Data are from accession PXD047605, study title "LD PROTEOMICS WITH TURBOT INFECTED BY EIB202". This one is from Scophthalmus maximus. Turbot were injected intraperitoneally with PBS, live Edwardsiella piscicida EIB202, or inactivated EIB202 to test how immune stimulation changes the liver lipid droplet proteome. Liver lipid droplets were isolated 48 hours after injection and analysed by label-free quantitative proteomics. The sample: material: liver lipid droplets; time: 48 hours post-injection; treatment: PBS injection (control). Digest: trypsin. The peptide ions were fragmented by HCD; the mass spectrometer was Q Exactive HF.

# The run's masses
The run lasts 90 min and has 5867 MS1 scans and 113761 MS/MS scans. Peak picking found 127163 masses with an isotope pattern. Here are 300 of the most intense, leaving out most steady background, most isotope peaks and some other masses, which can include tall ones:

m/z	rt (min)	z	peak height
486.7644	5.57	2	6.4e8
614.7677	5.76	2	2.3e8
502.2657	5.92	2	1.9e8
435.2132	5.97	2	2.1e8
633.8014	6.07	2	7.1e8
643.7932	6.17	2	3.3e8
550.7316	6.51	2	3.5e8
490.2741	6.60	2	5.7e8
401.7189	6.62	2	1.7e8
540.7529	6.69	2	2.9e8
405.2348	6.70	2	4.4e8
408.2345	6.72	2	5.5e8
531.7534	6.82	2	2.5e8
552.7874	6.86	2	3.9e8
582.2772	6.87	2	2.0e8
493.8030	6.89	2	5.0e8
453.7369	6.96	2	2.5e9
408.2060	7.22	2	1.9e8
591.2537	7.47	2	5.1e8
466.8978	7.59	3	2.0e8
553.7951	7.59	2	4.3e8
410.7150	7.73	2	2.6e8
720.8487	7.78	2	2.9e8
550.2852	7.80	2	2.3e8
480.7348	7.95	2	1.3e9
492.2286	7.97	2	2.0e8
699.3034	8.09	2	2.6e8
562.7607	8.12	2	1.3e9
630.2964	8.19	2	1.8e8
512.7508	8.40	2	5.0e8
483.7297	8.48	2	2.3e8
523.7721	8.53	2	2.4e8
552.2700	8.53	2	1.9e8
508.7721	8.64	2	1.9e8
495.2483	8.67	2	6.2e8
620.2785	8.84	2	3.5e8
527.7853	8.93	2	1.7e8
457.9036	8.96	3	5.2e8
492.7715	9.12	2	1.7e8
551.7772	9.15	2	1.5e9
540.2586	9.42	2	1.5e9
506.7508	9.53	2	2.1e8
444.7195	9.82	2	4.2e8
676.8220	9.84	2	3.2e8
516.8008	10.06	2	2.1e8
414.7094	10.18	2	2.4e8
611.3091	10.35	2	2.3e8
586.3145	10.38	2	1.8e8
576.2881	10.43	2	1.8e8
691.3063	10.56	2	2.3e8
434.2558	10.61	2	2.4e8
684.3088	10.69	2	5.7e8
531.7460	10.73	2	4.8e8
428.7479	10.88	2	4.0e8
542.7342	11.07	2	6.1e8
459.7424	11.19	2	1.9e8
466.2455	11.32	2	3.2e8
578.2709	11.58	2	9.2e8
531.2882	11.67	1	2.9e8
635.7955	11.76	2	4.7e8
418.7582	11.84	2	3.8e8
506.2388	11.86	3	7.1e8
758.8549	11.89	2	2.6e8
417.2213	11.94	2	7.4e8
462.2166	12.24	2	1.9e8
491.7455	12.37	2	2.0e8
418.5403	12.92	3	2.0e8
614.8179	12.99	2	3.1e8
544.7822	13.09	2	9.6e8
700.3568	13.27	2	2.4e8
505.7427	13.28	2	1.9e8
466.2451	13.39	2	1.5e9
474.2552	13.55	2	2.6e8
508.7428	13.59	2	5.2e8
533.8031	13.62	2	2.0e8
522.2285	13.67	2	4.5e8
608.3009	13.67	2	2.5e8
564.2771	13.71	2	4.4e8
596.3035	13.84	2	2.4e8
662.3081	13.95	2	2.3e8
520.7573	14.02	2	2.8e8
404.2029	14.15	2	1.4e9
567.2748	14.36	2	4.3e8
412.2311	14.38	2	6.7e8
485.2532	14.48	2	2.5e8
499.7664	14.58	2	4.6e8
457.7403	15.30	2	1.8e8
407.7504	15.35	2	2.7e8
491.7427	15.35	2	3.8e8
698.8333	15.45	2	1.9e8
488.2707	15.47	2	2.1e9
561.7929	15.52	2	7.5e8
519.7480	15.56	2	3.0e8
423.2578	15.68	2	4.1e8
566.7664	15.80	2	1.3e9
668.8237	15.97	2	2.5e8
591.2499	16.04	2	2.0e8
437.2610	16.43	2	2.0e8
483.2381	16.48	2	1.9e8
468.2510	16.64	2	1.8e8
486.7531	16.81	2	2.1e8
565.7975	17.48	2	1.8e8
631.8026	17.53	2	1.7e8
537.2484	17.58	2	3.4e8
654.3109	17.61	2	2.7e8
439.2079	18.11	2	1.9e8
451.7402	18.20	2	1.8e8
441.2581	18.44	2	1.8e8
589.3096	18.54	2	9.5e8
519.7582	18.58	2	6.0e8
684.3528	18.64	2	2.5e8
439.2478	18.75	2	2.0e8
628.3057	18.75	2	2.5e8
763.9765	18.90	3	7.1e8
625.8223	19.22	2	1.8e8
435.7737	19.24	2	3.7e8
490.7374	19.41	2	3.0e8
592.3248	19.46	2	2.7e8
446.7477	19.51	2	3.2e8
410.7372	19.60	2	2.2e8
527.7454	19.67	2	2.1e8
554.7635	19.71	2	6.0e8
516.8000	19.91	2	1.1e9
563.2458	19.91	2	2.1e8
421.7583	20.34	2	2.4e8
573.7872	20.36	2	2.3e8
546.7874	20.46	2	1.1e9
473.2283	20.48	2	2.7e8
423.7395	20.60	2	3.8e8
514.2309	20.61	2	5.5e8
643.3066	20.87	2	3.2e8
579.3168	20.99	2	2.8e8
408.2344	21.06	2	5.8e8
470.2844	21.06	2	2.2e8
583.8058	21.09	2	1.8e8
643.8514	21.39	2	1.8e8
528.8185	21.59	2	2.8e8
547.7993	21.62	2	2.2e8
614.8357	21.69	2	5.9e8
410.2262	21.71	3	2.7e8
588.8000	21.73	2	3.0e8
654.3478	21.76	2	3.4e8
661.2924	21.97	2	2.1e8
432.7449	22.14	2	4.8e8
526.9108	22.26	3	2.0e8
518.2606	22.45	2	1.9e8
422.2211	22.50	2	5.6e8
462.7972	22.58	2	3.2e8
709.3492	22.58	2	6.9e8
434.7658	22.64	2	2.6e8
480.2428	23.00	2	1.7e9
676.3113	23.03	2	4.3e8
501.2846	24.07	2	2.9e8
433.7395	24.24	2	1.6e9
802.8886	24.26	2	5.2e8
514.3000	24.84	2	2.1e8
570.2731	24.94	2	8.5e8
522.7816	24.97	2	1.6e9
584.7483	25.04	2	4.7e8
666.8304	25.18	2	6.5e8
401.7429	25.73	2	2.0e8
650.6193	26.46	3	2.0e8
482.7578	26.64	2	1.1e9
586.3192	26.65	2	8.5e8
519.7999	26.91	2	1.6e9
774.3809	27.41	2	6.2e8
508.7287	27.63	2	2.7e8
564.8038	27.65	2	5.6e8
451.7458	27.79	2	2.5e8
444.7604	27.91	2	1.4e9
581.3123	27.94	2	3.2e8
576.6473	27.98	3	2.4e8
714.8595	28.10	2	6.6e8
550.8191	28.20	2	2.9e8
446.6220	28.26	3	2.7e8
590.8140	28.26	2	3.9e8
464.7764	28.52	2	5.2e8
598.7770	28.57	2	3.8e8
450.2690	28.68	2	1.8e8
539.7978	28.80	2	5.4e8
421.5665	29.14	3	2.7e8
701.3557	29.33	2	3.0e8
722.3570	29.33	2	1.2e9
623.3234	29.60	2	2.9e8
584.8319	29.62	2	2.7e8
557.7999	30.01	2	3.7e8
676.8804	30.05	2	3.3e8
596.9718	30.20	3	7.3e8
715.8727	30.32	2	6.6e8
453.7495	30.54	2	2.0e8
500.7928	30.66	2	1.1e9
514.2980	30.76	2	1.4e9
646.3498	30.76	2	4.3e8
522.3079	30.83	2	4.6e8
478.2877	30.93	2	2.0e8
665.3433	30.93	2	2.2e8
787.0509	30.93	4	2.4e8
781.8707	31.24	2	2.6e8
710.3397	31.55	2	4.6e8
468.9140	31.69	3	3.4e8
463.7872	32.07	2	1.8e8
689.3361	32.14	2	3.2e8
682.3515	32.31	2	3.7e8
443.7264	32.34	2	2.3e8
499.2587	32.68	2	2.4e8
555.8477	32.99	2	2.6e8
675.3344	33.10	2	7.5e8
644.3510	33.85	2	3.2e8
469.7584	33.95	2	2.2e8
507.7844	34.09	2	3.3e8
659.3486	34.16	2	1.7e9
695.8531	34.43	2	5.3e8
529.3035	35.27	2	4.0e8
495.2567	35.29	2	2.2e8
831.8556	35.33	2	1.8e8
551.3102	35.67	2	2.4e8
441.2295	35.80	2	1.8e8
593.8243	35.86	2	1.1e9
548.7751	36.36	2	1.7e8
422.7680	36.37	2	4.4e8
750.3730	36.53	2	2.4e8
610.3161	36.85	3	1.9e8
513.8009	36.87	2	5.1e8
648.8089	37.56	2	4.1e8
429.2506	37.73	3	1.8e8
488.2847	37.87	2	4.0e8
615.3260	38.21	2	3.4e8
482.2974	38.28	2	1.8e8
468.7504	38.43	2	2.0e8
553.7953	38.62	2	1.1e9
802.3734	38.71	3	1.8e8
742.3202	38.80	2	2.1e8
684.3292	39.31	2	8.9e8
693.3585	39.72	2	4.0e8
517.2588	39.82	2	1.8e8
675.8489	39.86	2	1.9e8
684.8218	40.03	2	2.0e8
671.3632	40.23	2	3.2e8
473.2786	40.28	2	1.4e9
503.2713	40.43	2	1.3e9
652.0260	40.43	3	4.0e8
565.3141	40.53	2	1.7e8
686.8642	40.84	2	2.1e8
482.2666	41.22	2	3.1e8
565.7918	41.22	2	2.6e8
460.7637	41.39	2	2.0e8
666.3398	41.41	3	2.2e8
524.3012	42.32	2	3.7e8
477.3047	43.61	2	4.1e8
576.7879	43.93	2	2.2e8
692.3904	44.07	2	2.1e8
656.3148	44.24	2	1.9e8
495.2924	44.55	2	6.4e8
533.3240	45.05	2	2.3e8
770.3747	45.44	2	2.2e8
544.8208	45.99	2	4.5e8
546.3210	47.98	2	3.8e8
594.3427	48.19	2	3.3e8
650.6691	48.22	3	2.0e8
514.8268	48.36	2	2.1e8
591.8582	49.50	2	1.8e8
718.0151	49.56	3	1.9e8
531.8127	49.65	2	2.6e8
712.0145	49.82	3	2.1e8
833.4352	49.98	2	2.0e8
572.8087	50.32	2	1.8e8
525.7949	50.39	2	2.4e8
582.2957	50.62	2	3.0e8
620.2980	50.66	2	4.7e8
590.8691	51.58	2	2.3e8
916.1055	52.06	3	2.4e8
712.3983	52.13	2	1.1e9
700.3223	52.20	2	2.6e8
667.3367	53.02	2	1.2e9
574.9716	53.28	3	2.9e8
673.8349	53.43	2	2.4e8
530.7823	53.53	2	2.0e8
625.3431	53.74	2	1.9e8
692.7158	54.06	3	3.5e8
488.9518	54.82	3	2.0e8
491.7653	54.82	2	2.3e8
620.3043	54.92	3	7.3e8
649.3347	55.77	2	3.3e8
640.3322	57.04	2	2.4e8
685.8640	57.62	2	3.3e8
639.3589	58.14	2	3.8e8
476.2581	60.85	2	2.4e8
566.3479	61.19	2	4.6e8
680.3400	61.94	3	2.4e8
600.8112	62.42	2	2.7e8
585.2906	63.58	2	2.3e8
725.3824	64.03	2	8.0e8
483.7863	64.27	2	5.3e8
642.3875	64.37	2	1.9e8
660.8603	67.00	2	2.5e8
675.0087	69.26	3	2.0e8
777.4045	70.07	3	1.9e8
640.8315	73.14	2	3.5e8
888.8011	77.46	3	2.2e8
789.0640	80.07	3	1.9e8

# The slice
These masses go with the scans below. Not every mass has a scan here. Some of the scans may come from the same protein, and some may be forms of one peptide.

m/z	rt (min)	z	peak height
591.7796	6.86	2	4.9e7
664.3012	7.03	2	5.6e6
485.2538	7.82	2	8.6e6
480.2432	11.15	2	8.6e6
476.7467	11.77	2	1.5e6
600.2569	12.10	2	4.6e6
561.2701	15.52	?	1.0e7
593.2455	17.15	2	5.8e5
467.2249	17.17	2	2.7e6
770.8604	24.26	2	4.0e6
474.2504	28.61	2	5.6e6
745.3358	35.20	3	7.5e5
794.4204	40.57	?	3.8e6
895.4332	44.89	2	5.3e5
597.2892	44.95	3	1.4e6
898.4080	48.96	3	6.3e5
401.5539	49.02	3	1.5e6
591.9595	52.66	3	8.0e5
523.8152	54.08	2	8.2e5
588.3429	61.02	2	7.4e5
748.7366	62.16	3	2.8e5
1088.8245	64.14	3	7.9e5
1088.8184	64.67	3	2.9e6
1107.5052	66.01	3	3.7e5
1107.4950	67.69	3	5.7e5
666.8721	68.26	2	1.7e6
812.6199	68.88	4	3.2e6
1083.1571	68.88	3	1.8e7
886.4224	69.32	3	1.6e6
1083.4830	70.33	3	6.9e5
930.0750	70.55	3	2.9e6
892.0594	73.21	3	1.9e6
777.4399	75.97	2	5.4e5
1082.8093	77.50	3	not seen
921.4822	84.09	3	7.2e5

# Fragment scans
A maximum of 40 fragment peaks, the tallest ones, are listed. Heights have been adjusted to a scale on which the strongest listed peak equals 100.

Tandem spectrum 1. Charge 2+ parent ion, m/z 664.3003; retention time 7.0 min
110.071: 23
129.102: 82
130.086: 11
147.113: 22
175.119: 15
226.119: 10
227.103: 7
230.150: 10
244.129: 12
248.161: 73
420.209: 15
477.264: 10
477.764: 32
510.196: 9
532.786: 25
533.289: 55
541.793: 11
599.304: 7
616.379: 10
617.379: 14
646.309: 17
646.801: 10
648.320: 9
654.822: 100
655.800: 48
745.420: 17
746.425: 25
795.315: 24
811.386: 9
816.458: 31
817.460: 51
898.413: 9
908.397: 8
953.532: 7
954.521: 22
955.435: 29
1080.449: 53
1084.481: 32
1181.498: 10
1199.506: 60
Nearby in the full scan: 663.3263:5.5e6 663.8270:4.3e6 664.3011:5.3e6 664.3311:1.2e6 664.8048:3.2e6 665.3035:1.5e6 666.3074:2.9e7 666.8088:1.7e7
Suggested sequence: KDEGSYDLGDTK
P(correct): 0.90
Also possible: none
Source protein: Syndecan (LOC118307309, A0A8D2ZLQ7)
Labelled peaks:
129.102 y1-H2O
130.086 y1-NH3
147.113 y1
226.119 b2-H2O
227.103 b2-NH3
230.150 y2-H2O
244.129 b2
248.161 y2
420.209 y4
533.289 y5
648.320 y6
795.315 b7
811.386 y7
898.413 y8
908.397 b8
955.435 y9
1080.449 b10
1084.481 y10
1181.498 b11
1199.506 y11

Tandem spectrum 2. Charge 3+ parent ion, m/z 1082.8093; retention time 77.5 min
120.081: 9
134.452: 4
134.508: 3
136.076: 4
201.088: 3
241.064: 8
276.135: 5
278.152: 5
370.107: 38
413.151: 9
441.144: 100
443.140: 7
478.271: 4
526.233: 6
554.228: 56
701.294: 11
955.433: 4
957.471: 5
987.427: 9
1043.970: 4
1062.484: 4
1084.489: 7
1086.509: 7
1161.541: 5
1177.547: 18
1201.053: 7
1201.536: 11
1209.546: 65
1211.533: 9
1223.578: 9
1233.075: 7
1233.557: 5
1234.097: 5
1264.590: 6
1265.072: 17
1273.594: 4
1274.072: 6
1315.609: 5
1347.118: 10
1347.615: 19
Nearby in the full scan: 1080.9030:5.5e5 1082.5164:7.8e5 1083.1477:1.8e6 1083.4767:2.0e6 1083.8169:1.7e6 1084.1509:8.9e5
Suggested sequence: C(pyrocam)PEALFQPSFLGM(ox)ESC(cam)GIHETTYNSIMK
P(correct): 0.40
Also possible: none
Source protein: Actin cytoplasmic 1 (F2P81_014737, A0A6A4SGW7), if the peptide is right
Labelled peaks:
120.081 immonium F
136.076 immonium Y
201.088 int EA
241.064 b2
276.135 int FQ
278.152 y2
370.107 b3
413.151 a4
441.144 b4
478.271 y4
526.233 a5
554.228 b5
701.294 b6
957.471 y8
987.427 y17(2+)
1043.970 y18(2+)
1086.509 y9
1177.547 y21-CH4SO(2+)
1209.546 y21(2+)
1223.578 y10
1265.072 y22-NH3(2+)
1273.594 b11
1347.118 y23(2+)
1347.615 y23(2+) 13C

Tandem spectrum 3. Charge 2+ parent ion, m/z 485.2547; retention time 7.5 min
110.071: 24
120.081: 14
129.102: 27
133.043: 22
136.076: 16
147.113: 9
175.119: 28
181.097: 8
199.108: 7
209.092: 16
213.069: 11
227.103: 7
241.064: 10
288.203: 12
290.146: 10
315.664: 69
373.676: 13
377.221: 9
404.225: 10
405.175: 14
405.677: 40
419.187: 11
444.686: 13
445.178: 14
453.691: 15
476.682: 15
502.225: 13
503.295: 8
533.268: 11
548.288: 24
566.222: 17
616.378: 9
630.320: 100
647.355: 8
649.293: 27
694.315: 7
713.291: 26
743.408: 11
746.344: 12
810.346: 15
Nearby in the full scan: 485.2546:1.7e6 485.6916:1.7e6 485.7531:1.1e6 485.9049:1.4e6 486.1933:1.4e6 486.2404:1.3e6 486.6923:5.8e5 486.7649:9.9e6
Suggested sequence: EPIPEQTR
P(correct): 0.90
Also possible: none
Source protein: Erythrocyte membrane protein band 4.1 like 5 (EPB41L5, A0A8D2ZV81)
Labelled peaks:
175.119 y1
199.108 a2
209.092 b2-H2O
227.103 b2
315.664 y5(2+)
404.225 y3
533.268 y4
630.320 y5
743.408 y6
Likely interfering peptide: C(cam)PFM(ox)EDR/2 at m/z 485.69, with y2 290.146, y3 419.187, y4 566.222, y5 713.291, y6 810.346

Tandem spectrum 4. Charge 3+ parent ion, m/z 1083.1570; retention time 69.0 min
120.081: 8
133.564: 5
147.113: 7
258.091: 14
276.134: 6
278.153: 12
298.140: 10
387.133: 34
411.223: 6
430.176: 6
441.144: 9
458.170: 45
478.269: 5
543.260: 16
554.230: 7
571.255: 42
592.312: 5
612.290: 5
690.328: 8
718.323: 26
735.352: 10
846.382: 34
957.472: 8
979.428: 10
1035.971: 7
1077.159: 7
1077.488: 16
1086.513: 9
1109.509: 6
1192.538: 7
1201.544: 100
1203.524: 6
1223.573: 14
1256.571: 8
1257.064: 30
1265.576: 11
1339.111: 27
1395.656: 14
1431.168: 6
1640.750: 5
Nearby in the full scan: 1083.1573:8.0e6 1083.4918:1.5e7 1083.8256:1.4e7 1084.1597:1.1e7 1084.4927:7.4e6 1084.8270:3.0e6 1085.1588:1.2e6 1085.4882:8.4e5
Suggested sequence: C(cam)PEALFQPSFLGMESC(cam)GIHETTYNSIMK
P(correct): 0.99
Also possible: none
Source protein: Actin cytoplasmic 1 (F2P81_014737, A0A6A4SGW7)
Labelled peaks:
120.081 immonium F
147.113 y1
258.091 b2
276.134 int FQ
278.153 y2
298.140 int PEA
387.133 b3
411.223 int PEAL
430.176 a4
458.170 b4
478.269 y4
543.260 a5
571.255 b5
592.312 y5
612.290 y10(2+)
690.328 a6
718.323 b6
846.382 b7
957.472 y8
979.428 y17(2+)
1035.971 y18(2+)
1077.159 precursor-H2O(3+)
1077.488 precursor-NH3(3+)
1086.513 y9
1109.509 y19(2+)
1192.538 y21-H2O(2+)
1201.544 y21(2+)
1223.573 y10
1256.571 y22-H2O(2+)
1257.064 y22-NH3(2+)
1265.576 y22(2+)
1339.111 y23(2+)
1395.656 y24(2+)
1431.168 y25(2+)
1640.750 y14

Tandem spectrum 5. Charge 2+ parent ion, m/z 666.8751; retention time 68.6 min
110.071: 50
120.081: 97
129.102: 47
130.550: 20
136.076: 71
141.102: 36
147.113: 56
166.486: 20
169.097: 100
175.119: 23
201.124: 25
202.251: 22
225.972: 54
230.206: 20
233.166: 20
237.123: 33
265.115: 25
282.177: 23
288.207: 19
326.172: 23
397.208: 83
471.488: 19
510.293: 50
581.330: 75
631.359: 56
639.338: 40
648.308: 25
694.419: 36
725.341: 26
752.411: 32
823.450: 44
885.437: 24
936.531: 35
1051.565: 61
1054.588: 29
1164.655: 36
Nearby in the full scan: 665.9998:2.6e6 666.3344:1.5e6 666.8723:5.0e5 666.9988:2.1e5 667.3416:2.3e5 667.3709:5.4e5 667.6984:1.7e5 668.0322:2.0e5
Suggested sequence: PAIAEVLLESYK
P(correct): 0.40
Also possible: PIAAEVLLESYK (0.30)
These differ by one swap of neighbours.
Labelled peaks, assuming the first:
129.102 y1-H2O
136.076 immonium Y
141.102 a2
147.113 y1
169.097 b2
282.177 b3
397.208 y3
581.330 b6
639.338 y5
694.419 b7
752.411 y6
936.531 b9
1051.565 y9
1164.655 y10

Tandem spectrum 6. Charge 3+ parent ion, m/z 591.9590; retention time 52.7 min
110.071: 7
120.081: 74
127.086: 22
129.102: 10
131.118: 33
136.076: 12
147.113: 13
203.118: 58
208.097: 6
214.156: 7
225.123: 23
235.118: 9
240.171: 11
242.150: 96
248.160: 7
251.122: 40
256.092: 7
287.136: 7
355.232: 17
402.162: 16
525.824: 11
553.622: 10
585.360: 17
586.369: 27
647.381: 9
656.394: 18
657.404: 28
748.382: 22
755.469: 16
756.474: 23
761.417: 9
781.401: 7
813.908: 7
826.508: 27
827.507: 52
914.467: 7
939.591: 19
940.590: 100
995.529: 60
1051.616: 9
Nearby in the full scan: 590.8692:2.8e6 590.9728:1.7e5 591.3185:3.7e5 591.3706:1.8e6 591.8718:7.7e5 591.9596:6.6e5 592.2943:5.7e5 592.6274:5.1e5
Suggested sequence: FMDSAQVPHWLDVTK
P(correct): 0.90
Also possible: none
Source protein: Erythrocyte membrane protein band 4.1 like 5 (EPB41L5, A0A8D2ZV81)
Labelled peaks:
110.071 immonium H
120.081 immonium F
129.102 y1-H2O
147.113 y1
248.160 y2
251.122 a2
287.136 int SAQ
402.162 int DSAQ
748.382 y13(2+)
761.417 y6
813.908 y14(2+)
995.529 y8
Likely interfering peptide: LQLAVAPLVEK/2 at m/z 590.87, with b2 242.150, b3 355.232, y5 585.360, y6 656.394, y7 755.469, y8 826.508, y9 939.591

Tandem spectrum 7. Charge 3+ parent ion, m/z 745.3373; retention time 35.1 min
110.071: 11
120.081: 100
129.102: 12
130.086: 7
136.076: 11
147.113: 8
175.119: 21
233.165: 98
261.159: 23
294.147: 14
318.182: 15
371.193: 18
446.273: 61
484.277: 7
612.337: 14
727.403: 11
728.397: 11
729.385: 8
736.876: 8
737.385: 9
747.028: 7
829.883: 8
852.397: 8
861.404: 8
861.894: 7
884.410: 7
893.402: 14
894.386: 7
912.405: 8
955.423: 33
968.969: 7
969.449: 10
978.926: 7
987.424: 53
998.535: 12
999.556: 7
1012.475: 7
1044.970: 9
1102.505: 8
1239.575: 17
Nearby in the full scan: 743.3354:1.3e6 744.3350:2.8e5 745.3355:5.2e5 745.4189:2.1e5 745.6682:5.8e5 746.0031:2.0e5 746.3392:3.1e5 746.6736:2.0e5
Suggested sequence: FLGMESC(cam)GIHETTYNSIM(ox)K
P(correct): 0.90
Also possible: none
Source protein: Actin cytoplasmic 1 (F2P81_014737, A0A6A4SGW7)
Labelled peaks:
110.071 immonium H
120.081 immonium F
129.102 y1-H2O
130.086 y1-NH3
136.076 immonium Y
147.113 y1
233.165 a2
261.159 b2
294.147 y2
318.182 b3
893.402 y15(2+)
955.423 y17-CH4SO(2+)
978.926 y17-NH3(2+)
987.424 y17(2+)
1102.505 y9
1239.575 y10

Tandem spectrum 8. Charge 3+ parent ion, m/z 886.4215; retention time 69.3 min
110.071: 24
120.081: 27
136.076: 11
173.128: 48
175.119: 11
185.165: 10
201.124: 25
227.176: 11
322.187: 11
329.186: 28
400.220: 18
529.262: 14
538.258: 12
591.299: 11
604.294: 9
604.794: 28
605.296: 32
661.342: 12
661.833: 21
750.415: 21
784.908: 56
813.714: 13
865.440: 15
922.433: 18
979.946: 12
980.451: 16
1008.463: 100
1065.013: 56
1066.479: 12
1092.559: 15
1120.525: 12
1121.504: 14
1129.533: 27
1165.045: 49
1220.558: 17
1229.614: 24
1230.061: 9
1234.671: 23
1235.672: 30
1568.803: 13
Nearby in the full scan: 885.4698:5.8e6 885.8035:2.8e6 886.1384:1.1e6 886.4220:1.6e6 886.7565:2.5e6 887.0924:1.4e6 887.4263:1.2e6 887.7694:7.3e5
Suggested sequence: SLQAELGDC(cam)DPLEHNLDLVSEFR
P(correct): 0.99
Also possible: none
Source protein: Erythrocyte membrane protein band 4.1 like 5 (EPB41L5, A0A8D2ZV81)
Labelled peaks:
110.071 immonium H
120.081 immonium F
173.128 a2
175.119 y1
201.124 b2
322.187 y2
329.186 b3
400.220 b4
529.262 b5
538.258 y4
750.415 y6
784.908 y13(2+)
865.440 y7
922.433 y15(2+)
979.946 y16(2+)
980.451 y16(2+) 13C
1008.463 y17(2+)
1065.013 y18(2+)
1092.559 y9
1120.525 y19-H2O(2+)
1129.533 y19(2+)
1165.045 y20(2+)
1220.558 y21-NH3(2+)
1229.614 y10
1568.803 y13

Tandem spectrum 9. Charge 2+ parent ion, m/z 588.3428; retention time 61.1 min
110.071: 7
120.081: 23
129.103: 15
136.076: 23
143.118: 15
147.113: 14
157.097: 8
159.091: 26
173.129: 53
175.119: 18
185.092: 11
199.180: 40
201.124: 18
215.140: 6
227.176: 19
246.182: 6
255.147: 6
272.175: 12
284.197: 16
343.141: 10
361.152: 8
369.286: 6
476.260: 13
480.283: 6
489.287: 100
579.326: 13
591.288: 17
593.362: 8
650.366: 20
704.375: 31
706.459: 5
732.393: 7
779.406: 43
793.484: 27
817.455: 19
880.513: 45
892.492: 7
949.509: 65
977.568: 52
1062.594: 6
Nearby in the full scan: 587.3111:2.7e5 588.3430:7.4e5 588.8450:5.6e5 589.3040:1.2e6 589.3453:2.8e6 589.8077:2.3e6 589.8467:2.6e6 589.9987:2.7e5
Suggested sequence: LLGIEAGFLSR
P(correct): 0.99
Also possible: none
Source protein: Peptidoglycan recognition protein 6 (pglyrp6, A0A8D2ZLC1)
Labelled peaks:
120.081 immonium F
175.119 y1
199.180 a2
227.176 b2
284.197 b3
579.326 y5
650.366 y6
779.406 y7
892.492 y8
949.509 y9
1062.594 y10

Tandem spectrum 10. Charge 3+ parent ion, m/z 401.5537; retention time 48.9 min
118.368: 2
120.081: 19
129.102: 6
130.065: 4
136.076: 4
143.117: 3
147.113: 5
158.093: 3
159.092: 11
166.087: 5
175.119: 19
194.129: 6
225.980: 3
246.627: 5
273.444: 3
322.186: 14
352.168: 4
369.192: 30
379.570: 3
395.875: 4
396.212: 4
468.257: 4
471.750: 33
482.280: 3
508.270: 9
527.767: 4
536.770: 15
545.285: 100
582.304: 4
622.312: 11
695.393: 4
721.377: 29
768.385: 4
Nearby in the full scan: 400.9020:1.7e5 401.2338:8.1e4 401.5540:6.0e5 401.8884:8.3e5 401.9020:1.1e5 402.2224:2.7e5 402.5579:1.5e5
Suggested sequence: unidentified

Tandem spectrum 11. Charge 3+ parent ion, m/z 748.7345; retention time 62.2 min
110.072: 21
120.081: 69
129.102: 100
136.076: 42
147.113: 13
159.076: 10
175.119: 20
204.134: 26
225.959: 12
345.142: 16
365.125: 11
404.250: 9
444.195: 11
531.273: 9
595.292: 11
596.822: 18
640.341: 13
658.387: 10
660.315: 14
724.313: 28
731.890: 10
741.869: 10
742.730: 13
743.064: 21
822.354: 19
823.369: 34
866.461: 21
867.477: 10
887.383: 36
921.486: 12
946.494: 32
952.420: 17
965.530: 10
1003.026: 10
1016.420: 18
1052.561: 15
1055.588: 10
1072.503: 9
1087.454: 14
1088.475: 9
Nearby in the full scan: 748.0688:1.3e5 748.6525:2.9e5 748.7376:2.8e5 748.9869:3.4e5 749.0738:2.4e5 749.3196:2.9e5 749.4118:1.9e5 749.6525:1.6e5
Suggested sequence: (pyro)-QLKPLTVYEHSVTFVDTVGK
P(correct): 0.90
Also possible: none
Source protein: Receptor-type tyrosine-protein phosphatase C (ptprc, A0A8D3BHG3)
Labelled peaks:
110.072 immonium H
120.081 immonium F
129.102 y1-H2O
136.076 immonium Y
147.113 y1
204.134 y2
404.250 y4
596.822 b10(2+)
640.341 b11(2+)
731.890 b13-NH3(2+)
742.730 precursor-H2O(3+)
743.064 precursor-NH3(3+)
866.461 y8
946.494 y17(2+)
965.530 y9
1052.561 y10

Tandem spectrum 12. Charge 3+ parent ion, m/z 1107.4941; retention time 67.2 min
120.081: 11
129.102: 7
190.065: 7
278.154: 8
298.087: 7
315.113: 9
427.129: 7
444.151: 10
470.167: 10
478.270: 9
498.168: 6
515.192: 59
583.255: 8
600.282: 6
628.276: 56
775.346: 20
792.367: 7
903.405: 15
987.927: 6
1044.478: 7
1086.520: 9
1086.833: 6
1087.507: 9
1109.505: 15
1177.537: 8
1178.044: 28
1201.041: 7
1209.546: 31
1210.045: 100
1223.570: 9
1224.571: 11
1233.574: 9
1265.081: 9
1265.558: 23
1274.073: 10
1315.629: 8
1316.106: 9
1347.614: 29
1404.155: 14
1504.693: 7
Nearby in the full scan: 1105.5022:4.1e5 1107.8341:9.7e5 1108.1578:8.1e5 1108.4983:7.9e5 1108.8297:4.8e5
Suggested sequence: (cam)-C(cam)PEALFQPSFLGM(ox)ESC(cam)GIHETTYNSIMK
P(correct): 0.35
Also possible: (cam)-C(cam)PEALFQP(ox)SFLGMESC(cam)GIHETTYNSIMK (0.05)
These differ only in where the modification sits.
Source protein: Actin cytoplasmic 1 (F2P81_014737, A0A6A4SGW7), if the peptide is right
Labelled peaks, assuming the first:
120.081 immonium F
129.102 y1-H2O
190.065 a1
278.154 y2
315.113 b2
444.151 b3
478.270 y4
515.192 b4
600.282 a5
628.276 b5
775.346 b6
903.405 b7
1086.520 y9
1177.537 y21-CH4SO(2+)
1201.041 y21-NH3(2+)
1209.546 y21(2+)
1223.570 y10
1224.571 y10 13C

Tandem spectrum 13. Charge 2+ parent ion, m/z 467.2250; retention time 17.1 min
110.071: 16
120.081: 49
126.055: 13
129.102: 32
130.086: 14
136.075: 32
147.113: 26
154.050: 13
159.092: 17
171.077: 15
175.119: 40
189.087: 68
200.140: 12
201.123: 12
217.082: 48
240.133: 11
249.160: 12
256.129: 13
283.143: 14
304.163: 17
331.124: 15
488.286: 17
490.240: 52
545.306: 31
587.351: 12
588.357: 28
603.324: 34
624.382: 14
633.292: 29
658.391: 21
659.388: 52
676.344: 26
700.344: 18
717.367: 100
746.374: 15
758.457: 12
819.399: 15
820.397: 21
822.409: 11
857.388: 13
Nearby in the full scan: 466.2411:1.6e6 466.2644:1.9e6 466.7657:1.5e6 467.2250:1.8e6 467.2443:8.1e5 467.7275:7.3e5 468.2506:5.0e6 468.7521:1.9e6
Suggested sequence: SENLWER
P(correct): 0.98
Also possible: none
Source protein: Syndecan (LOC118307309, A0A8D2ZLQ7)
Labelled peaks:
159.092 immonium W
175.119 y1
189.087 a2
217.082 b2
304.163 y2
331.124 b3
490.240 y3
603.324 y4
700.344 y5-NH3
717.367 y5

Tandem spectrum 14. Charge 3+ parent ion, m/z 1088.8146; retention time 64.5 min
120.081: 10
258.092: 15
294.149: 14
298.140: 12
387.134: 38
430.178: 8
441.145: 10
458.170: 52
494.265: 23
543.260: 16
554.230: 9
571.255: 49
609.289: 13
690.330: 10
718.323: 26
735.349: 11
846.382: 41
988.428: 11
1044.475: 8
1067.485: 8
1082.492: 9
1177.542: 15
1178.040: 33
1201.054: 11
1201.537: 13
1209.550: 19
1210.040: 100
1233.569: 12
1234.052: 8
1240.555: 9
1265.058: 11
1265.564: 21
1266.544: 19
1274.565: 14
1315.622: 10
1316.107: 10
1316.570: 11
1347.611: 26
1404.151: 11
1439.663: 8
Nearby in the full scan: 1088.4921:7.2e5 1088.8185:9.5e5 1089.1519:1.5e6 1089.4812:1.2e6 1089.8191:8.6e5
Relative to scan 4, the neutral mass is about 16.97 Da heavier. Recurring here: scan 4's b2, b3, b4, b5, b6 and b7. Shifted by that mass, divided by the ion's charge: scan 4's y5 to 609.289, y10 to 1240.555, y21(2+) to 1210.040, y23(2+) to 1347.611, y24(2+) to 1404.151.
Suggested sequence: C(cam)PEALFQPSFLGMESC(cam)GIHETTYN(deam)SIM(ox)K
P(correct): 0.90
Also possible: none
Source protein: Actin cytoplasmic 1 (F2P81_014737, A0A6A4SGW7)
Labelled peaks:
120.081 immonium F
258.092 b2
294.149 y2
298.140 int PEA
387.134 b3
430.178 a4
458.170 b4
494.265 y4
543.260 a5
571.255 b5
609.289 y5
690.330 a6
718.323 b6
846.382 b7
1067.485 precursor-CH4SO(3+)
1177.542 b10
1178.040 y21-CH4SO(2+)
1201.537 y21-NH3(2+)
1210.040 y21(2+)
1240.555 y10
1265.058 y22-H2O(2+)
1265.564 y22-NH3(2+)
1347.611 y23(2+)
1404.151 y24(2+)
1439.663 y25(2+)

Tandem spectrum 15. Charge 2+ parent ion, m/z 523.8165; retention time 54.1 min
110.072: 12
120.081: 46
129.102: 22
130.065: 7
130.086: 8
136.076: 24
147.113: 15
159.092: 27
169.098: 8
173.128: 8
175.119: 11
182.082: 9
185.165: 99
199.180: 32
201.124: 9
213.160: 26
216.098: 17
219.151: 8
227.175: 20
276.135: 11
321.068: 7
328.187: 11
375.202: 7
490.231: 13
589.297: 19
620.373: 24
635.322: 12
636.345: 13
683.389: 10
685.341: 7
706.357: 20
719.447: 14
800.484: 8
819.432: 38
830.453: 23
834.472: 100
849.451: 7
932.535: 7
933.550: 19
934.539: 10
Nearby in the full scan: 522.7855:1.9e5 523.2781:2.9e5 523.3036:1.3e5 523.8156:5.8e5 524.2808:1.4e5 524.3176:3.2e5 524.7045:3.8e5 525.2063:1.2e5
Suggested sequence: LVDVFQVVK
P(correct): 0.99
Also possible: none
Source protein: Receptor-type tyrosine-protein phosphatase C (ptprc, A0A8D3BHG3)
Labelled peaks:
120.081 immonium F
129.102 y1-H2O
130.086 y1-NH3
147.113 y1
185.165 a2
213.160 b2
276.135 int FQ
328.187 b3
375.202 int VFQ
490.231 int DVFQ
620.373 y5
719.447 y6
834.472 y7
933.550 y8

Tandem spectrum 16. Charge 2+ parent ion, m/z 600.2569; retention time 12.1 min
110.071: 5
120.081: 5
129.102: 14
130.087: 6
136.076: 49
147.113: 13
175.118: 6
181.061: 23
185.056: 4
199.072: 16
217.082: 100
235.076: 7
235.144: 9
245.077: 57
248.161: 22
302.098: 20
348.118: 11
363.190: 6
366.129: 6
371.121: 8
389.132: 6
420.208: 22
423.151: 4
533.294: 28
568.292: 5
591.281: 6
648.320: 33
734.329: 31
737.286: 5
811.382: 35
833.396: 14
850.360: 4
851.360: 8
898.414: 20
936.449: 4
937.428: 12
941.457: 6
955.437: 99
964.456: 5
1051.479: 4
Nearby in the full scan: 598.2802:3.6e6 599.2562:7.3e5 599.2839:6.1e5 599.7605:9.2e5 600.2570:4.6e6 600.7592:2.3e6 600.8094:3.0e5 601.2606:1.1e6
Against scan 1, this peptide measures about 128.09 Da lighter. Shared peaks include scan 1's y1, y2, y4, y5, y6, y7, y8 and y9.
Suggested sequence: DEGSYDLGDTK
P(correct): 0.99
Also possible: none
Source protein: Syndecan (LOC118307309, A0A8D2ZLQ7)
Labelled peaks:
129.102 y1-H2O
130.087 y1-NH3
136.076 immonium Y
147.113 y1
217.082 a2
245.077 b2
248.161 y2
302.098 b3
348.118 int SYD-H2O
363.190 y3
366.129 int SYD
371.121 b4-H2O
389.132 b4
420.208 y4
423.151 int GSYD
533.294 y5
648.320 y6
811.382 y7
898.414 y8
937.428 y9-H2O
955.437 y9

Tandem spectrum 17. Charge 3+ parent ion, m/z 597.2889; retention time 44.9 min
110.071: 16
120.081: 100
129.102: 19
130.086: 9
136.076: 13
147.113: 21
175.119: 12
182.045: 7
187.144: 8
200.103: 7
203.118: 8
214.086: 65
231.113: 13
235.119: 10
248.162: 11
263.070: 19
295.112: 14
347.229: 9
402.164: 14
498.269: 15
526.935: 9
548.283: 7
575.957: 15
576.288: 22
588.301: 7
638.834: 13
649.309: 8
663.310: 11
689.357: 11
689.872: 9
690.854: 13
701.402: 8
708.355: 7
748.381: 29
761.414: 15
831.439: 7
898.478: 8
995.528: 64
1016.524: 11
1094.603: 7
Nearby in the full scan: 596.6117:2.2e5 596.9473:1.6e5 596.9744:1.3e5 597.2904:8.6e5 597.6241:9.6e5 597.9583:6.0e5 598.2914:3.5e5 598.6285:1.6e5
Compared with scan 6, the neutral mass is about 15.99 Da heavier. Shared peaks include scan 6's y1, y2, y6, y8 and y13(2+).
Suggested sequence: FM(ox)DSAQVPHWLDVTK
P(correct): 0.99
Also possible: none
Source protein: Erythrocyte membrane protein band 4.1 like 5 (EPB41L5, A0A8D2ZV81)
Labelled peaks:
110.071 immonium H
120.081 immonium F
129.102 y1-H2O
130.086 y1-NH3
147.113 y1
200.103 int AQ
231.113 b2-CH4SO
235.119 int PH
248.162 y2
263.070 int M(ox)D
295.112 b2
347.229 y3
402.164 int DSAQ
498.269 y8(2+)
575.957 precursor-CH4SO(3+)
576.288 precursor-CH4SO(3+) 13C
638.834 y11-NH3(2+)
649.309 int PHWLD
748.381 y13(2+)
761.414 y6
898.478 y7
995.528 y8
1094.603 y9

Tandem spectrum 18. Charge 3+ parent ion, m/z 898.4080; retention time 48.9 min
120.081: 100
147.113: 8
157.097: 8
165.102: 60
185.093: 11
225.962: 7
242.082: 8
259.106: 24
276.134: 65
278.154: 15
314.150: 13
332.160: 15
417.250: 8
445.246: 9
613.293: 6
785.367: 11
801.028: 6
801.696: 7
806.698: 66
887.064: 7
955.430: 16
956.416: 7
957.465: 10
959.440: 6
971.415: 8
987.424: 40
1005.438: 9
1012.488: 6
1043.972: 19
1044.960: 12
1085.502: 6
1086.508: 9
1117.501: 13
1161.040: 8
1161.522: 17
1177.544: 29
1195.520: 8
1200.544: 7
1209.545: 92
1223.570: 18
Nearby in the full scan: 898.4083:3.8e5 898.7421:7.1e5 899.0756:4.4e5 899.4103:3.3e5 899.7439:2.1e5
Against scan 4, this peptide measures about 554.25 Da lighter. Shared peaks include scan 4's y1, y2, y8, y9 and y10.
Suggested sequence: FQPSFLGM(ox)ESC(cam)GIHETTYNSIMK
P(correct): 0.90
Also possible: none
Source protein: Actin cytoplasmic 1 (F2P81_014737, A0A6A4SGW7)
Labelled peaks:
120.081 immonium F
147.113 y1
157.097 int PS-CO
185.093 int PS
259.106 b2-NH3
276.134 b2
278.154 y2
314.150 int PSF-H2O
332.160 int PSF
445.246 int PSFL
806.698 y21(3+)
955.430 y17-CH4SO(2+)
957.465 y8
987.424 y17(2+)
1043.972 y18(2+)
1085.502 y19-CH4SO(2+)
1086.508 y9
1117.501 y19(2+)
1177.544 y21-CH4SO(2+)
1200.544 y21-H2O(2+)
1209.545 y21(2+)
1223.570 y10

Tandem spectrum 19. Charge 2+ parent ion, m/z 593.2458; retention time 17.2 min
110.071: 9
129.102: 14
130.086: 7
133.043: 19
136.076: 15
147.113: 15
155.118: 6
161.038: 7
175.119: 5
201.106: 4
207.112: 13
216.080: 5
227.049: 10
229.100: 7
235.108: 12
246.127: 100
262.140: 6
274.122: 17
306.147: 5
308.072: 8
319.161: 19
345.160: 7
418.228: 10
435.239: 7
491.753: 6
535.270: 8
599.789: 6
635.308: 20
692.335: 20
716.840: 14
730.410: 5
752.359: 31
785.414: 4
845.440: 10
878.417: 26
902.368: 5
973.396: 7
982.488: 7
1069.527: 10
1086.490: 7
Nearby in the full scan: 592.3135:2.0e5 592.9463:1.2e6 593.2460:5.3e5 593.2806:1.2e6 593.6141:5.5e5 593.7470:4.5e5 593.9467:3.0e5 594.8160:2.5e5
Suggested sequence: C(cam)M(ox)WGAEPYR
P(correct): 0.99
Also possible: none
Source protein: Peptidoglycan recognition protein 6 (pglyrp6, A0A8D2ZLC1)
Labelled peaks:
133.043 a1
136.076 immonium Y
175.119 y1
308.072 b2
435.239 y3
635.308 y5
692.335 y6
878.417 y7
Likely interfering peptide: C(cam)IAYAESHDQALVGDK/3 at m/z 592.95, with y1 147.113, y2 262.140, b2 274.122, y3 319.161, b3 345.160, y4 418.228, y7 730.410, y8 845.440, y10 1069.527

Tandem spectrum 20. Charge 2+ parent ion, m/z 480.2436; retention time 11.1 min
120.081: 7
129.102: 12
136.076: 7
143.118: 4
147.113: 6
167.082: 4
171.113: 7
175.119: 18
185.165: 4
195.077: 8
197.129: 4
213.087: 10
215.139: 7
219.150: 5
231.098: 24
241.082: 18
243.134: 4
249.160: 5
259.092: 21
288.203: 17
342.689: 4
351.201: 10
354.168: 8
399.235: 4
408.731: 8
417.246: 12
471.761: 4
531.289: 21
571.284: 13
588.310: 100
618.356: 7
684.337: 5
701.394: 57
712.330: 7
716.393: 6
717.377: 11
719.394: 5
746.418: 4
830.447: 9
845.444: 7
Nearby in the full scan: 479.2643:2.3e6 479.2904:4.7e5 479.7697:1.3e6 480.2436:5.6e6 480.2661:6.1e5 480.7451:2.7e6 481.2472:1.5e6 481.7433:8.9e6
Suggested sequence: EELGNEIR
P(correct): 0.99
Also possible: none
Source protein: Syndecan (LOC118307309, A0A8D2ZLQ7)
Labelled peaks:
143.118 int LG-CO
171.113 int LG
175.119 y1
215.139 int EL-CO
231.098 a2
241.082 b2-H2O
243.134 int EL
259.092 b2
288.203 y2
342.689 y6-NH3(2+)
351.201 y6(2+)
354.168 b3-H2O
399.235 y3-H2O
417.246 y3
531.289 y4
571.284 y5-NH3
588.310 y5
701.394 y6

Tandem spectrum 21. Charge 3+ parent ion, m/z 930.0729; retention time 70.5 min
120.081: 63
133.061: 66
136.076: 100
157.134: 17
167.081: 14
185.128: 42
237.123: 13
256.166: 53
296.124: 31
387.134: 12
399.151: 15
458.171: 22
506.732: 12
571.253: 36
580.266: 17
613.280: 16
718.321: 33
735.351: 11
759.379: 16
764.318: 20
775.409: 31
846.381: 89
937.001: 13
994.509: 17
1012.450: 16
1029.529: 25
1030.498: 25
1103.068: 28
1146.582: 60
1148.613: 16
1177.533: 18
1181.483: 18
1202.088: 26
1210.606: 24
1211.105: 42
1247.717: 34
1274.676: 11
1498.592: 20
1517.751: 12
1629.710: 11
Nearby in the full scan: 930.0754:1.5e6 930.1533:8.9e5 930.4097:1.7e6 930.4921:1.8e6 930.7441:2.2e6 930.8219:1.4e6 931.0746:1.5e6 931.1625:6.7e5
Relative to scan 4, the neutral mass is about 459.25 Da lighter. Recurring here: that scan's b3, b4, b5, b6 and b7. Shifted by that mass: that scan's y5 to 133.061 (y1 here), y10 to 764.318 (y6 here), y14 to 1181.483 (y10 here).
Suggested sequence: C(cam)PEALFQPSFLGMESC(cam)GIHETTYN
P(correct): 0.90
Also possible: none
Source protein: Actin cytoplasmic 1 (F2P81_014737, A0A6A4SGW7)
Labelled peaks:
120.081 immonium F
133.061 y1
136.076 immonium Y
157.134 int AL-CO
185.128 int AL
296.124 y2
387.134 b3
458.171 b4
571.253 b5
718.321 b6
764.318 y6
846.381 b7
1012.450 b9-H2O
1177.533 b10
1181.483 y10
1498.592 y13

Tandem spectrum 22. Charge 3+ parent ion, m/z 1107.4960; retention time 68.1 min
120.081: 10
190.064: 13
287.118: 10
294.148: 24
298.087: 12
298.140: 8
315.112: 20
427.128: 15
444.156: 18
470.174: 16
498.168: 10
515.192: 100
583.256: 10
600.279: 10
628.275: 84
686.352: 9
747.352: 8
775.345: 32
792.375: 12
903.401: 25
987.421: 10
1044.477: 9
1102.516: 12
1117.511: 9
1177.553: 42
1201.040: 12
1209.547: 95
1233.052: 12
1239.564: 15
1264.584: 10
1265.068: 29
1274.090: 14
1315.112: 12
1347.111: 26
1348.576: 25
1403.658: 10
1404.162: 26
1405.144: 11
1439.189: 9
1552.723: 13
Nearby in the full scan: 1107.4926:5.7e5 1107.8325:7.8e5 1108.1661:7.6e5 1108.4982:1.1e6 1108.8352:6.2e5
Suggested sequence: (cam)-C(cam)PEALFQPSFLGMESC(cam)GIHETTYNSIM(ox)K
P(correct): 0.40
Also possible: none
Source protein: Actin cytoplasmic 1 (F2P81_014737, A0A6A4SGW7), if the peptide is right
Labelled peaks:
120.081 immonium F
190.064 a1
287.118 a2
294.148 y2
298.140 int PEA
315.112 b2
444.156 b3
515.192 b4
600.279 a5
628.275 b5
686.352 int PEALFQ
747.352 a6
775.345 b6
903.401 b7
987.421 y17(2+)
1102.516 y9
1117.511 y19(2+)
1201.040 y21-NH3(2+)
1209.547 y21(2+)
1239.564 y10
1264.584 y22-H2O(2+)
1265.068 y22-NH3(2+)
1315.112 y23-CH4SO(2+)
1347.111 y23(2+)
1348.576 b23-NH3(2+)
1403.658 y24(2+)
1404.162 y24(2+) 13C
1439.189 y25(2+)

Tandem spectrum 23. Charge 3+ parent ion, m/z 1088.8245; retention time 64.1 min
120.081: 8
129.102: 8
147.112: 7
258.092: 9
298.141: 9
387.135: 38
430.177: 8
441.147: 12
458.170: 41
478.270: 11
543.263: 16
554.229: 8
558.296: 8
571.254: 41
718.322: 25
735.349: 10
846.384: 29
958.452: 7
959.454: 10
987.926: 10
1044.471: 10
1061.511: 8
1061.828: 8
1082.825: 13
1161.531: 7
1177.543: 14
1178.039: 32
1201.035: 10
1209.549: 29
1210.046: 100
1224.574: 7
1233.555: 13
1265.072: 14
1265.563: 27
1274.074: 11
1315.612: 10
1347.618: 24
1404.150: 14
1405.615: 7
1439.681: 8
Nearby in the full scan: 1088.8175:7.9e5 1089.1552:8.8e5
The same precursor as scan 14 and at about the same time. A modification may sit on another residue here, which would move the fragments between the two sites. Recurring here: that scan's b4, b5, b6, b7, b10, y21(2+), y24(2+) and y25(2+).
Suggested sequence: C(cam)PEALFQPSFLGM(ox)ESC(cam)GIHETTYN(deam)SIMK
P(correct): 0.85
Also possible: none
Source protein: Actin cytoplasmic 1 (F2P81_014737, A0A6A4SGW7)
Labelled peaks:
120.081 immonium F
129.102 y1-H2O
147.112 y1
258.092 b2
298.141 int PEA
387.135 b3
430.177 a4
458.170 b4
478.270 y4
543.263 a5
558.296 int PEALF
571.254 b5
718.322 b6
846.384 b7
958.452 y8
987.926 y17(2+)
1044.471 y18(2+)
1082.825 precursor-H2O(3+)
1161.531 y20(2+)
1177.543 b10
1178.039 y21-CH4SO(2+)
1201.035 y21-H2O(2+)
1210.046 y21(2+)
1224.574 y10
1265.072 y22-H2O(2+)
1265.563 y22-NH3(2+)
1274.074 y22(2+)
1347.618 b12
1404.150 y24(2+)
1439.681 y25(2+)

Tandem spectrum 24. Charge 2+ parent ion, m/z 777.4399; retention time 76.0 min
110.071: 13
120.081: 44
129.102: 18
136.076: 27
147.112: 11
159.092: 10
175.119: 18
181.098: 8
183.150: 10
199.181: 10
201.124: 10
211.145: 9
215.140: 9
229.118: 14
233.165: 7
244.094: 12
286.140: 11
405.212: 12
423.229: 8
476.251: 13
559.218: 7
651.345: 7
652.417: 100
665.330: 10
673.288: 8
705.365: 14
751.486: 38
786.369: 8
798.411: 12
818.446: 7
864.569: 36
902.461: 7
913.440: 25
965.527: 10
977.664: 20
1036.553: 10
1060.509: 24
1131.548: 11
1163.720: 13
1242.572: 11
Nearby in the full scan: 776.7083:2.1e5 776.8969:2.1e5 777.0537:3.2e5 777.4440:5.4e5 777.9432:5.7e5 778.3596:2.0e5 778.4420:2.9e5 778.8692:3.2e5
Suggested sequence: ENFGELLVPPVLAR
P(correct): 0.99
Also possible: none
Source protein: Peptidoglycan recognition protein 6 (pglyrp6, A0A8D2ZLC1)
Labelled peaks:
120.081 immonium F
175.119 y1
244.094 b2
559.218 b5-H2O
652.417 y6
673.288 b6-NH3
751.486 y7
786.369 b7-NH3
864.569 y8
902.461 b8
977.664 y9
1163.720 y11

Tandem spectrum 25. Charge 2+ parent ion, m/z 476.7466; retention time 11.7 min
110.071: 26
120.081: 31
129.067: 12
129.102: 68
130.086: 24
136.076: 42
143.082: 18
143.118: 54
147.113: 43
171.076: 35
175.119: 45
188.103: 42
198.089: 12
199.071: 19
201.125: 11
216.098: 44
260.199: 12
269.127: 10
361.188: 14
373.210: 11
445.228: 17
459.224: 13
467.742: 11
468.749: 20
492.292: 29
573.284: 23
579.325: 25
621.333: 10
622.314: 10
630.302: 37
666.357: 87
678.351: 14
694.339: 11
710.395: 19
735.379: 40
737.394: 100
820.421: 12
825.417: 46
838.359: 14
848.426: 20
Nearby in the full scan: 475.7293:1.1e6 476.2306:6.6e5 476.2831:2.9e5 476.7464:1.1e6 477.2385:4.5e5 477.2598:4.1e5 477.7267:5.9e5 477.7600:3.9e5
Suggested sequence: NTASSGFIR
P(correct): 0.99
Also possible: none
Source protein: Erythrocyte membrane protein band 4.1 like 5 (EPB41L5, A0A8D2ZV81)
Labelled peaks:
120.081 immonium F
175.119 y1
188.103 a2
198.089 b2-H2O
199.071 b2-NH3
216.098 b2
269.127 b3-H2O
467.742 precursor-H2O(2+)
492.292 y4
579.325 y5
666.357 y6
737.394 y7

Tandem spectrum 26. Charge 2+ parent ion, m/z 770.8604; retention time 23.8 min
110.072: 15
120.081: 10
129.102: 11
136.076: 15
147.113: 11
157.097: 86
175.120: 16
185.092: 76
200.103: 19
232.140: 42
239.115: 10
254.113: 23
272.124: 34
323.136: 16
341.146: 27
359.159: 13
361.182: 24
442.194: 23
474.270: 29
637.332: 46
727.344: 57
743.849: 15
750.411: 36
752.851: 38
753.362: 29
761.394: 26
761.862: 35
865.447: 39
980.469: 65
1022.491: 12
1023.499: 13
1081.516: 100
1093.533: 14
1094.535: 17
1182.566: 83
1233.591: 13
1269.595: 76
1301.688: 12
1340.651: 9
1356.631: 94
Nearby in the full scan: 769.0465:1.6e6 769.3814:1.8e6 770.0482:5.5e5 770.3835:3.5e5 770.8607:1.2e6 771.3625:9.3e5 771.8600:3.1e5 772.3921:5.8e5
Suggested sequence: SPSSTTDDLYLEGR
P(correct): 0.99
Also possible: none
Source protein: Syndecan (LOC118307309, A0A8D2ZLQ7)
Labelled peaks:
136.076 immonium Y
157.097 a2
175.120 y1
185.092 b2
232.140 y2
254.113 b3-H2O
272.124 b3
341.146 b4-H2O
359.159 b4
361.182 y3
442.194 b5-H2O
474.270 y4
637.332 y5
727.344 y13(2+)
750.411 y6
761.862 precursor-H2O(2+)
865.447 y7
980.469 y8
1081.516 y9
1182.566 y10
1269.595 y11
1356.631 y12

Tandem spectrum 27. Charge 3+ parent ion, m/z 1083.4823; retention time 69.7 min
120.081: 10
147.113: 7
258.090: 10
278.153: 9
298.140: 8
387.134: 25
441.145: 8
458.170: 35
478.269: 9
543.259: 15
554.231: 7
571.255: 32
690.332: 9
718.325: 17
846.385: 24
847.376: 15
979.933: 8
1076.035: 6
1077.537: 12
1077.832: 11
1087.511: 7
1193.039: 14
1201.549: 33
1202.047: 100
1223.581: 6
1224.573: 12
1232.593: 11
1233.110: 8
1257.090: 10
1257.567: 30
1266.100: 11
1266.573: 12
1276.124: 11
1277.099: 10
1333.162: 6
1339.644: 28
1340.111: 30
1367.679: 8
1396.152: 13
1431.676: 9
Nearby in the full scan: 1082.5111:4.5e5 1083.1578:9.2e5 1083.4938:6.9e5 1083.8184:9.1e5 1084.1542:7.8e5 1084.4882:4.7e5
Against scan 4, this peptide measures about 0.98 Da heavier. Shared peaks include scan 4's b3, b4, b5, b6, b7, y1, y2 and y4. Shifted by that mass, divided by the ion's charge: scan 4's y9 to 1087.511, y10 to 1224.573, y17(2+) to 979.933, y21(2+) to 1202.047, y24(2+) to 1396.152.
Suggested sequence: C(cam)PEALFQPSFLGMESC(cam)GIHETTYN(deam)SIMK
P(correct): 0.80
Also possible: none
Source protein: Actin cytoplasmic 1 (F2P81_014737, A0A6A4SGW7), if the peptide is right
Labelled peaks:
120.081 immonium F
147.113 y1
258.090 b2
278.153 y2
298.140 int PEA
387.134 b3
458.170 b4
478.269 y4
543.259 a5
571.255 b5
690.332 a6
718.325 b6
846.385 b7
979.933 y17(2+)
1087.511 y9
1193.039 y21-H2O(2+)
1202.047 y21(2+)
1224.573 y10
1257.567 y22-NH3(2+)
1396.152 y24(2+)
1431.676 y25(2+)

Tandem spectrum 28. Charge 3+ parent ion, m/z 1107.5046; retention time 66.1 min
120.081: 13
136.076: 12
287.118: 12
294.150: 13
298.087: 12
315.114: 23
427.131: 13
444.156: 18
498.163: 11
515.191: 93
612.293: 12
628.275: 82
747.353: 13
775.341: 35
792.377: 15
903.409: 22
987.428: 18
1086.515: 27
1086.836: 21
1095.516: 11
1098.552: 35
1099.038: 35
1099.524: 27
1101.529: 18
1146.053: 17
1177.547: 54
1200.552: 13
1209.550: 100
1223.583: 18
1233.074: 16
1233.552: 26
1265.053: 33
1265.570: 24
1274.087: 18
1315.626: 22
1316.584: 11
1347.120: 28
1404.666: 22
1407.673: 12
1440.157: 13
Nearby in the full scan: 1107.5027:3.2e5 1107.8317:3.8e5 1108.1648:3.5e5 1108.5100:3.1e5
Suggested sequence: (cam)-C(cam)PEALFQPSFLGM(ox)ESC(cam)GIHETTYNSIMK
P(correct): 0.40
Also possible: none
Source protein: Actin cytoplasmic 1 (F2P81_014737, A0A6A4SGW7), if the peptide is right
Labelled peaks:
120.081 immonium F
136.076 immonium Y
287.118 a2
315.114 b2
444.156 b3
515.191 b4
612.293 y10(2+)
628.275 b5
747.353 a6
775.341 b6
903.409 b7
987.428 y17(2+)
1086.515 y9
1177.547 y21-CH4SO(2+)
1200.552 y21-H2O(2+)
1209.550 y21(2+)
1223.583 y10
1265.053 y22-NH3(2+)
1347.120 y23(2+)
1404.666 b12

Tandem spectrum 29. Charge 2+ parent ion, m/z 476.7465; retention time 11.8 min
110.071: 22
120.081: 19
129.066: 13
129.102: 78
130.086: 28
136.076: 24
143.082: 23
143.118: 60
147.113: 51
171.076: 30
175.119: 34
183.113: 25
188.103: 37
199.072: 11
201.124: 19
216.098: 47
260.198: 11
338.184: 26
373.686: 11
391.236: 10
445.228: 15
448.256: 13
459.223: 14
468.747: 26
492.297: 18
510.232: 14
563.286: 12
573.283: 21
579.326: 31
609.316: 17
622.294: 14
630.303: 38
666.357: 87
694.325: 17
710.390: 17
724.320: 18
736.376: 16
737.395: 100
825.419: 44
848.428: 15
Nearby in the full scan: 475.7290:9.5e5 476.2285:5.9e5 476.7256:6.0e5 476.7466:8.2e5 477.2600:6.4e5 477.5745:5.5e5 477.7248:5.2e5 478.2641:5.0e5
The same precursor as scan 25 and at about the same time. Recurring here: scan 25's b2, y1, y4, y5, y6 and y7.
Suggested sequence: NTASSGFIR
P(correct): 0.99
Also possible: none
Source protein: Erythrocyte membrane protein band 4.1 like 5 (EPB41L5, A0A8D2ZV81)
Labelled peaks:
120.081 immonium F
175.119 y1
188.103 a2
199.072 b2-NH3
216.098 b2
492.297 y4
579.326 y5
666.357 y6
737.395 y7

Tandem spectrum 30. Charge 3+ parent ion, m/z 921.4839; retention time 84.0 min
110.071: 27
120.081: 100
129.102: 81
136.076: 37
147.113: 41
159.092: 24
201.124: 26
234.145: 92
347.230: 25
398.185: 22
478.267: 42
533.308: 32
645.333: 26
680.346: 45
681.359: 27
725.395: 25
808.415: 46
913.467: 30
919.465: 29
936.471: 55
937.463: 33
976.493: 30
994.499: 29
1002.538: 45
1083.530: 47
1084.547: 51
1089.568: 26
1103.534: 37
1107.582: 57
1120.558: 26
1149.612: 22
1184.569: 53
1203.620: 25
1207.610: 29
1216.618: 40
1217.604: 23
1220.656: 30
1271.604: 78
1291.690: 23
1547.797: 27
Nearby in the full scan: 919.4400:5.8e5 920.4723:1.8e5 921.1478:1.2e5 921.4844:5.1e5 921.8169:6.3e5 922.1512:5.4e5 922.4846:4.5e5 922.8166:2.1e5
Suggested sequence: KYSVW(ox)IGGSILASLSTFQQM(ox)WISK
P(correct): 0.70
Also possible: none
Source protein: Actin cytoplasmic 1 (F2P81_014737, A0A6A4SGW7), if the peptide is right
Labelled peaks:
120.081 immonium F
129.102 y1-H2O
136.076 immonium Y
147.113 y1
159.092 immonium W
201.124 int SI
234.145 y2
347.230 y3
478.267 b4
533.308 y4
680.346 b5
681.359 b13-NH3(2+)
808.415 y6
919.465 y16-H2O(2+)
936.471 y7
976.493 b9-H2O
994.499 b9
1083.530 y8
1089.568 b10-H2O
1107.582 b10
1184.569 y9
1203.620 b11-NH3
1207.610 y10-CH4SO
1220.656 b11
1271.604 y10
1291.690 b12

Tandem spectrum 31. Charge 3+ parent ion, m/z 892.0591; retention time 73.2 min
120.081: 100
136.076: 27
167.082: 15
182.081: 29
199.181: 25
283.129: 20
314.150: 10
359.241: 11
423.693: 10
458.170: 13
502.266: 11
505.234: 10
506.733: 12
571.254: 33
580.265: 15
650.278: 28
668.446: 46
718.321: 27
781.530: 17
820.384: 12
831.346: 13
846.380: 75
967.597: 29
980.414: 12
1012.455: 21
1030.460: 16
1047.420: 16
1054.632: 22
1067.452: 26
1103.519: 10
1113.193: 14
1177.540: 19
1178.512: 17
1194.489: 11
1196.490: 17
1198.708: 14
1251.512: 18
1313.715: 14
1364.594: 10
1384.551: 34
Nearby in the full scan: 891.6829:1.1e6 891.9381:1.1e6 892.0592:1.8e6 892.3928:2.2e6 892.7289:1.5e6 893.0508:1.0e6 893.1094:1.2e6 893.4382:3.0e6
Compared with scan 21, this peptide measures about 114.04 Da lighter. Recurring here: that scan's b4, b5, b6, b7 and b10. Shifted by that mass: that scan's y2 to 182.081 (y1 here), y6 to 650.278 (y5 here), y10 to 1067.452 (y9 here), y13 to 1384.551 (y12 here).
Suggested sequence: C(cam)PEALFQPSFLGMESC(cam)GIHETTY
P(correct): 0.99
Also possible: none
Source protein: Actin cytoplasmic 1 (F2P81_014737, A0A6A4SGW7)
Labelled peaks:
120.081 immonium F
136.076 immonium Y
182.081 y1
283.129 y2
458.170 b4
502.266 int PSFLG
571.254 b5
650.278 y5
718.321 b6
820.384 y7
846.380 b7
980.414 y8
1012.455 b9-H2O
1030.460 b9
1067.452 y9
1177.540 b10
1196.490 y10
1384.551 y12

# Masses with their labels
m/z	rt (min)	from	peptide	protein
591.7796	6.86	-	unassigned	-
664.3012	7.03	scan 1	KDEGSYDLGDTK	Syndecan (A0A8D2ZLQ7)
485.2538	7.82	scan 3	EPIPEQTR	EPB41L5
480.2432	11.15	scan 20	EELGNEIR	Syndecan (A0A8D2ZLQ7)
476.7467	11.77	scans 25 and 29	NTASSGFIR	EPB41L5
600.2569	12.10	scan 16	DEGSYDLGDTK	Syndecan (A0A8D2ZLQ7)
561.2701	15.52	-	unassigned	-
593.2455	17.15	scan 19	C(cam)M(ox)WGAEPYR	pglyrp6
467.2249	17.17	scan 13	SENLWER	Syndecan (A0A8D2ZLQ7)
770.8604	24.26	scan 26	SPSSTTDDLYLEGR	Syndecan (A0A8D2ZLQ7)
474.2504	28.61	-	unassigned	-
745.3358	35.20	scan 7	FLGMESC(cam)GIHETTYNSIM(ox)K	Actin cytoplasmic 1 (A0A6A4SGW7)
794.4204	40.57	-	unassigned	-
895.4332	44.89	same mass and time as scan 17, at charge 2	FM(ox)DSAQVPHWLDVTK	EPB41L5
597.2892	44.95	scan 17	FM(ox)DSAQVPHWLDVTK	EPB41L5
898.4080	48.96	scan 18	FQPSFLGM(ox)ESC(cam)GIHETTYNSIMK	Actin cytoplasmic 1 (A0A6A4SGW7)
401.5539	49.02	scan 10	unassigned	-
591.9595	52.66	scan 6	FMDSAQVPHWLDVTK	EPB41L5
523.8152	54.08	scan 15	LVDVFQVVK	ptprc
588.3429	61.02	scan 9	LLGIEAGFLSR	pglyrp6
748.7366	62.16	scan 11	(pyro)-QLKPLTVYEHSVTFVDTVGK	ptprc
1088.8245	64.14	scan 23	C(cam)PEALFQPSFLGM(ox)ESC(cam)GIHETTYN(deam)SIMK	Actin cytoplasmic 1 (A0A6A4SGW7)
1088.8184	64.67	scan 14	C(cam)PEALFQPSFLGMESC(cam)GIHETTYN(deam)SIM(ox)K	Actin cytoplasmic 1 (A0A6A4SGW7)
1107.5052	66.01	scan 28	(cam)-C(cam)PEALFQPSFLGM(ox)ESC(cam)GIHETTYNSIMK (only a guess)	Actin cytoplasmic 1 (A0A6A4SGW7), if the peptide is right
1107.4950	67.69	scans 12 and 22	(cam)-C(cam)PEALFQPSFLGMESC(cam)GIHETTYNSIM(ox)K (only a guess)	Actin cytoplasmic 1 (A0A6A4SGW7), if the peptide is right
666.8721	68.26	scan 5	PAIAEVLLESYK (only a guess)	-
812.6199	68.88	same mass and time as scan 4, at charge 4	C(cam)PEALFQPSFLGMESC(cam)GIHETTYNSIMK	Actin cytoplasmic 1 (A0A6A4SGW7)
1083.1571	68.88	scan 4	C(cam)PEALFQPSFLGMESC(cam)GIHETTYNSIMK	Actin cytoplasmic 1 (A0A6A4SGW7)
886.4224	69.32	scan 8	SLQAELGDC(cam)DPLEHNLDLVSEFR	EPB41L5
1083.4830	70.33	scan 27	C(cam)PEALFQPSFLGMESC(cam)GIHETTYN(deam)SIMK (uncertain)	Actin cytoplasmic 1 (A0A6A4SGW7), if the peptide is right
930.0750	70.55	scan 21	C(cam)PEALFQPSFLGMESC(cam)GIHETTYN	Actin cytoplasmic 1 (A0A6A4SGW7)
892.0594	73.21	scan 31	C(cam)PEALFQPSFLGMESC(cam)GIHETTY	Actin cytoplasmic 1 (A0A6A4SGW7)
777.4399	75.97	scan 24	ENFGELLVPPVLAR	pglyrp6
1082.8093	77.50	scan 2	C(pyrocam)PEALFQPSFLGM(ox)ESC(cam)GIHETTYNSIMK (only a guess)	Actin cytoplasmic 1 (A0A6A4SGW7), if the peptide is right
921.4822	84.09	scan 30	KYSVW(ox)IGGSILASLSTFQQM(ox)WISK (uncertain)	Actin cytoplasmic 1 (A0A6A4SGW7), if the peptide is right

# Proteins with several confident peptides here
- Scans 1, 13, 16, 20 and 26: 5 peptides of Syndecan (LOC118307309, A0A8D2ZLQ7). These scans cover residues 28-41, 205-212, 230-236 and 268-279 of its 295 residues.
- Scans 3, 6, 8, 17, 25 and 29: 4 peptides of Erythrocyte membrane protein band 4.1 like 5 (EPB41L5, A0A8D2ZV81). These scans cover residues 88-102, 156-163, 186-208 and 352-360 of its 800 residues.
- Scans 4, 7, 14, 18, 21, 23 and 31: 5 peptides of Actin cytoplasmic 1 (F2P81_014737, A0A6A4SGW7). These scans cover residues 276-303 of its 394 residues. Scans 2, 12, 22, 27, 28 and 30 may belong here too.
- Scans 9, 19 and 24: 3 peptides of Peptidoglycan recognition protein 6 (pglyrp6, A0A8D2ZLC1). These scans cover residues 121-131, 244-257 and 308-316 of its 520 residues.
- Scans 11 and 15: 2 peptides of Receptor-type tyrosine-protein phosphatase C (ptprc, A0A8D3BHG3). These scans cover residues 185-204 and 1185-1193 of its 1302 residues.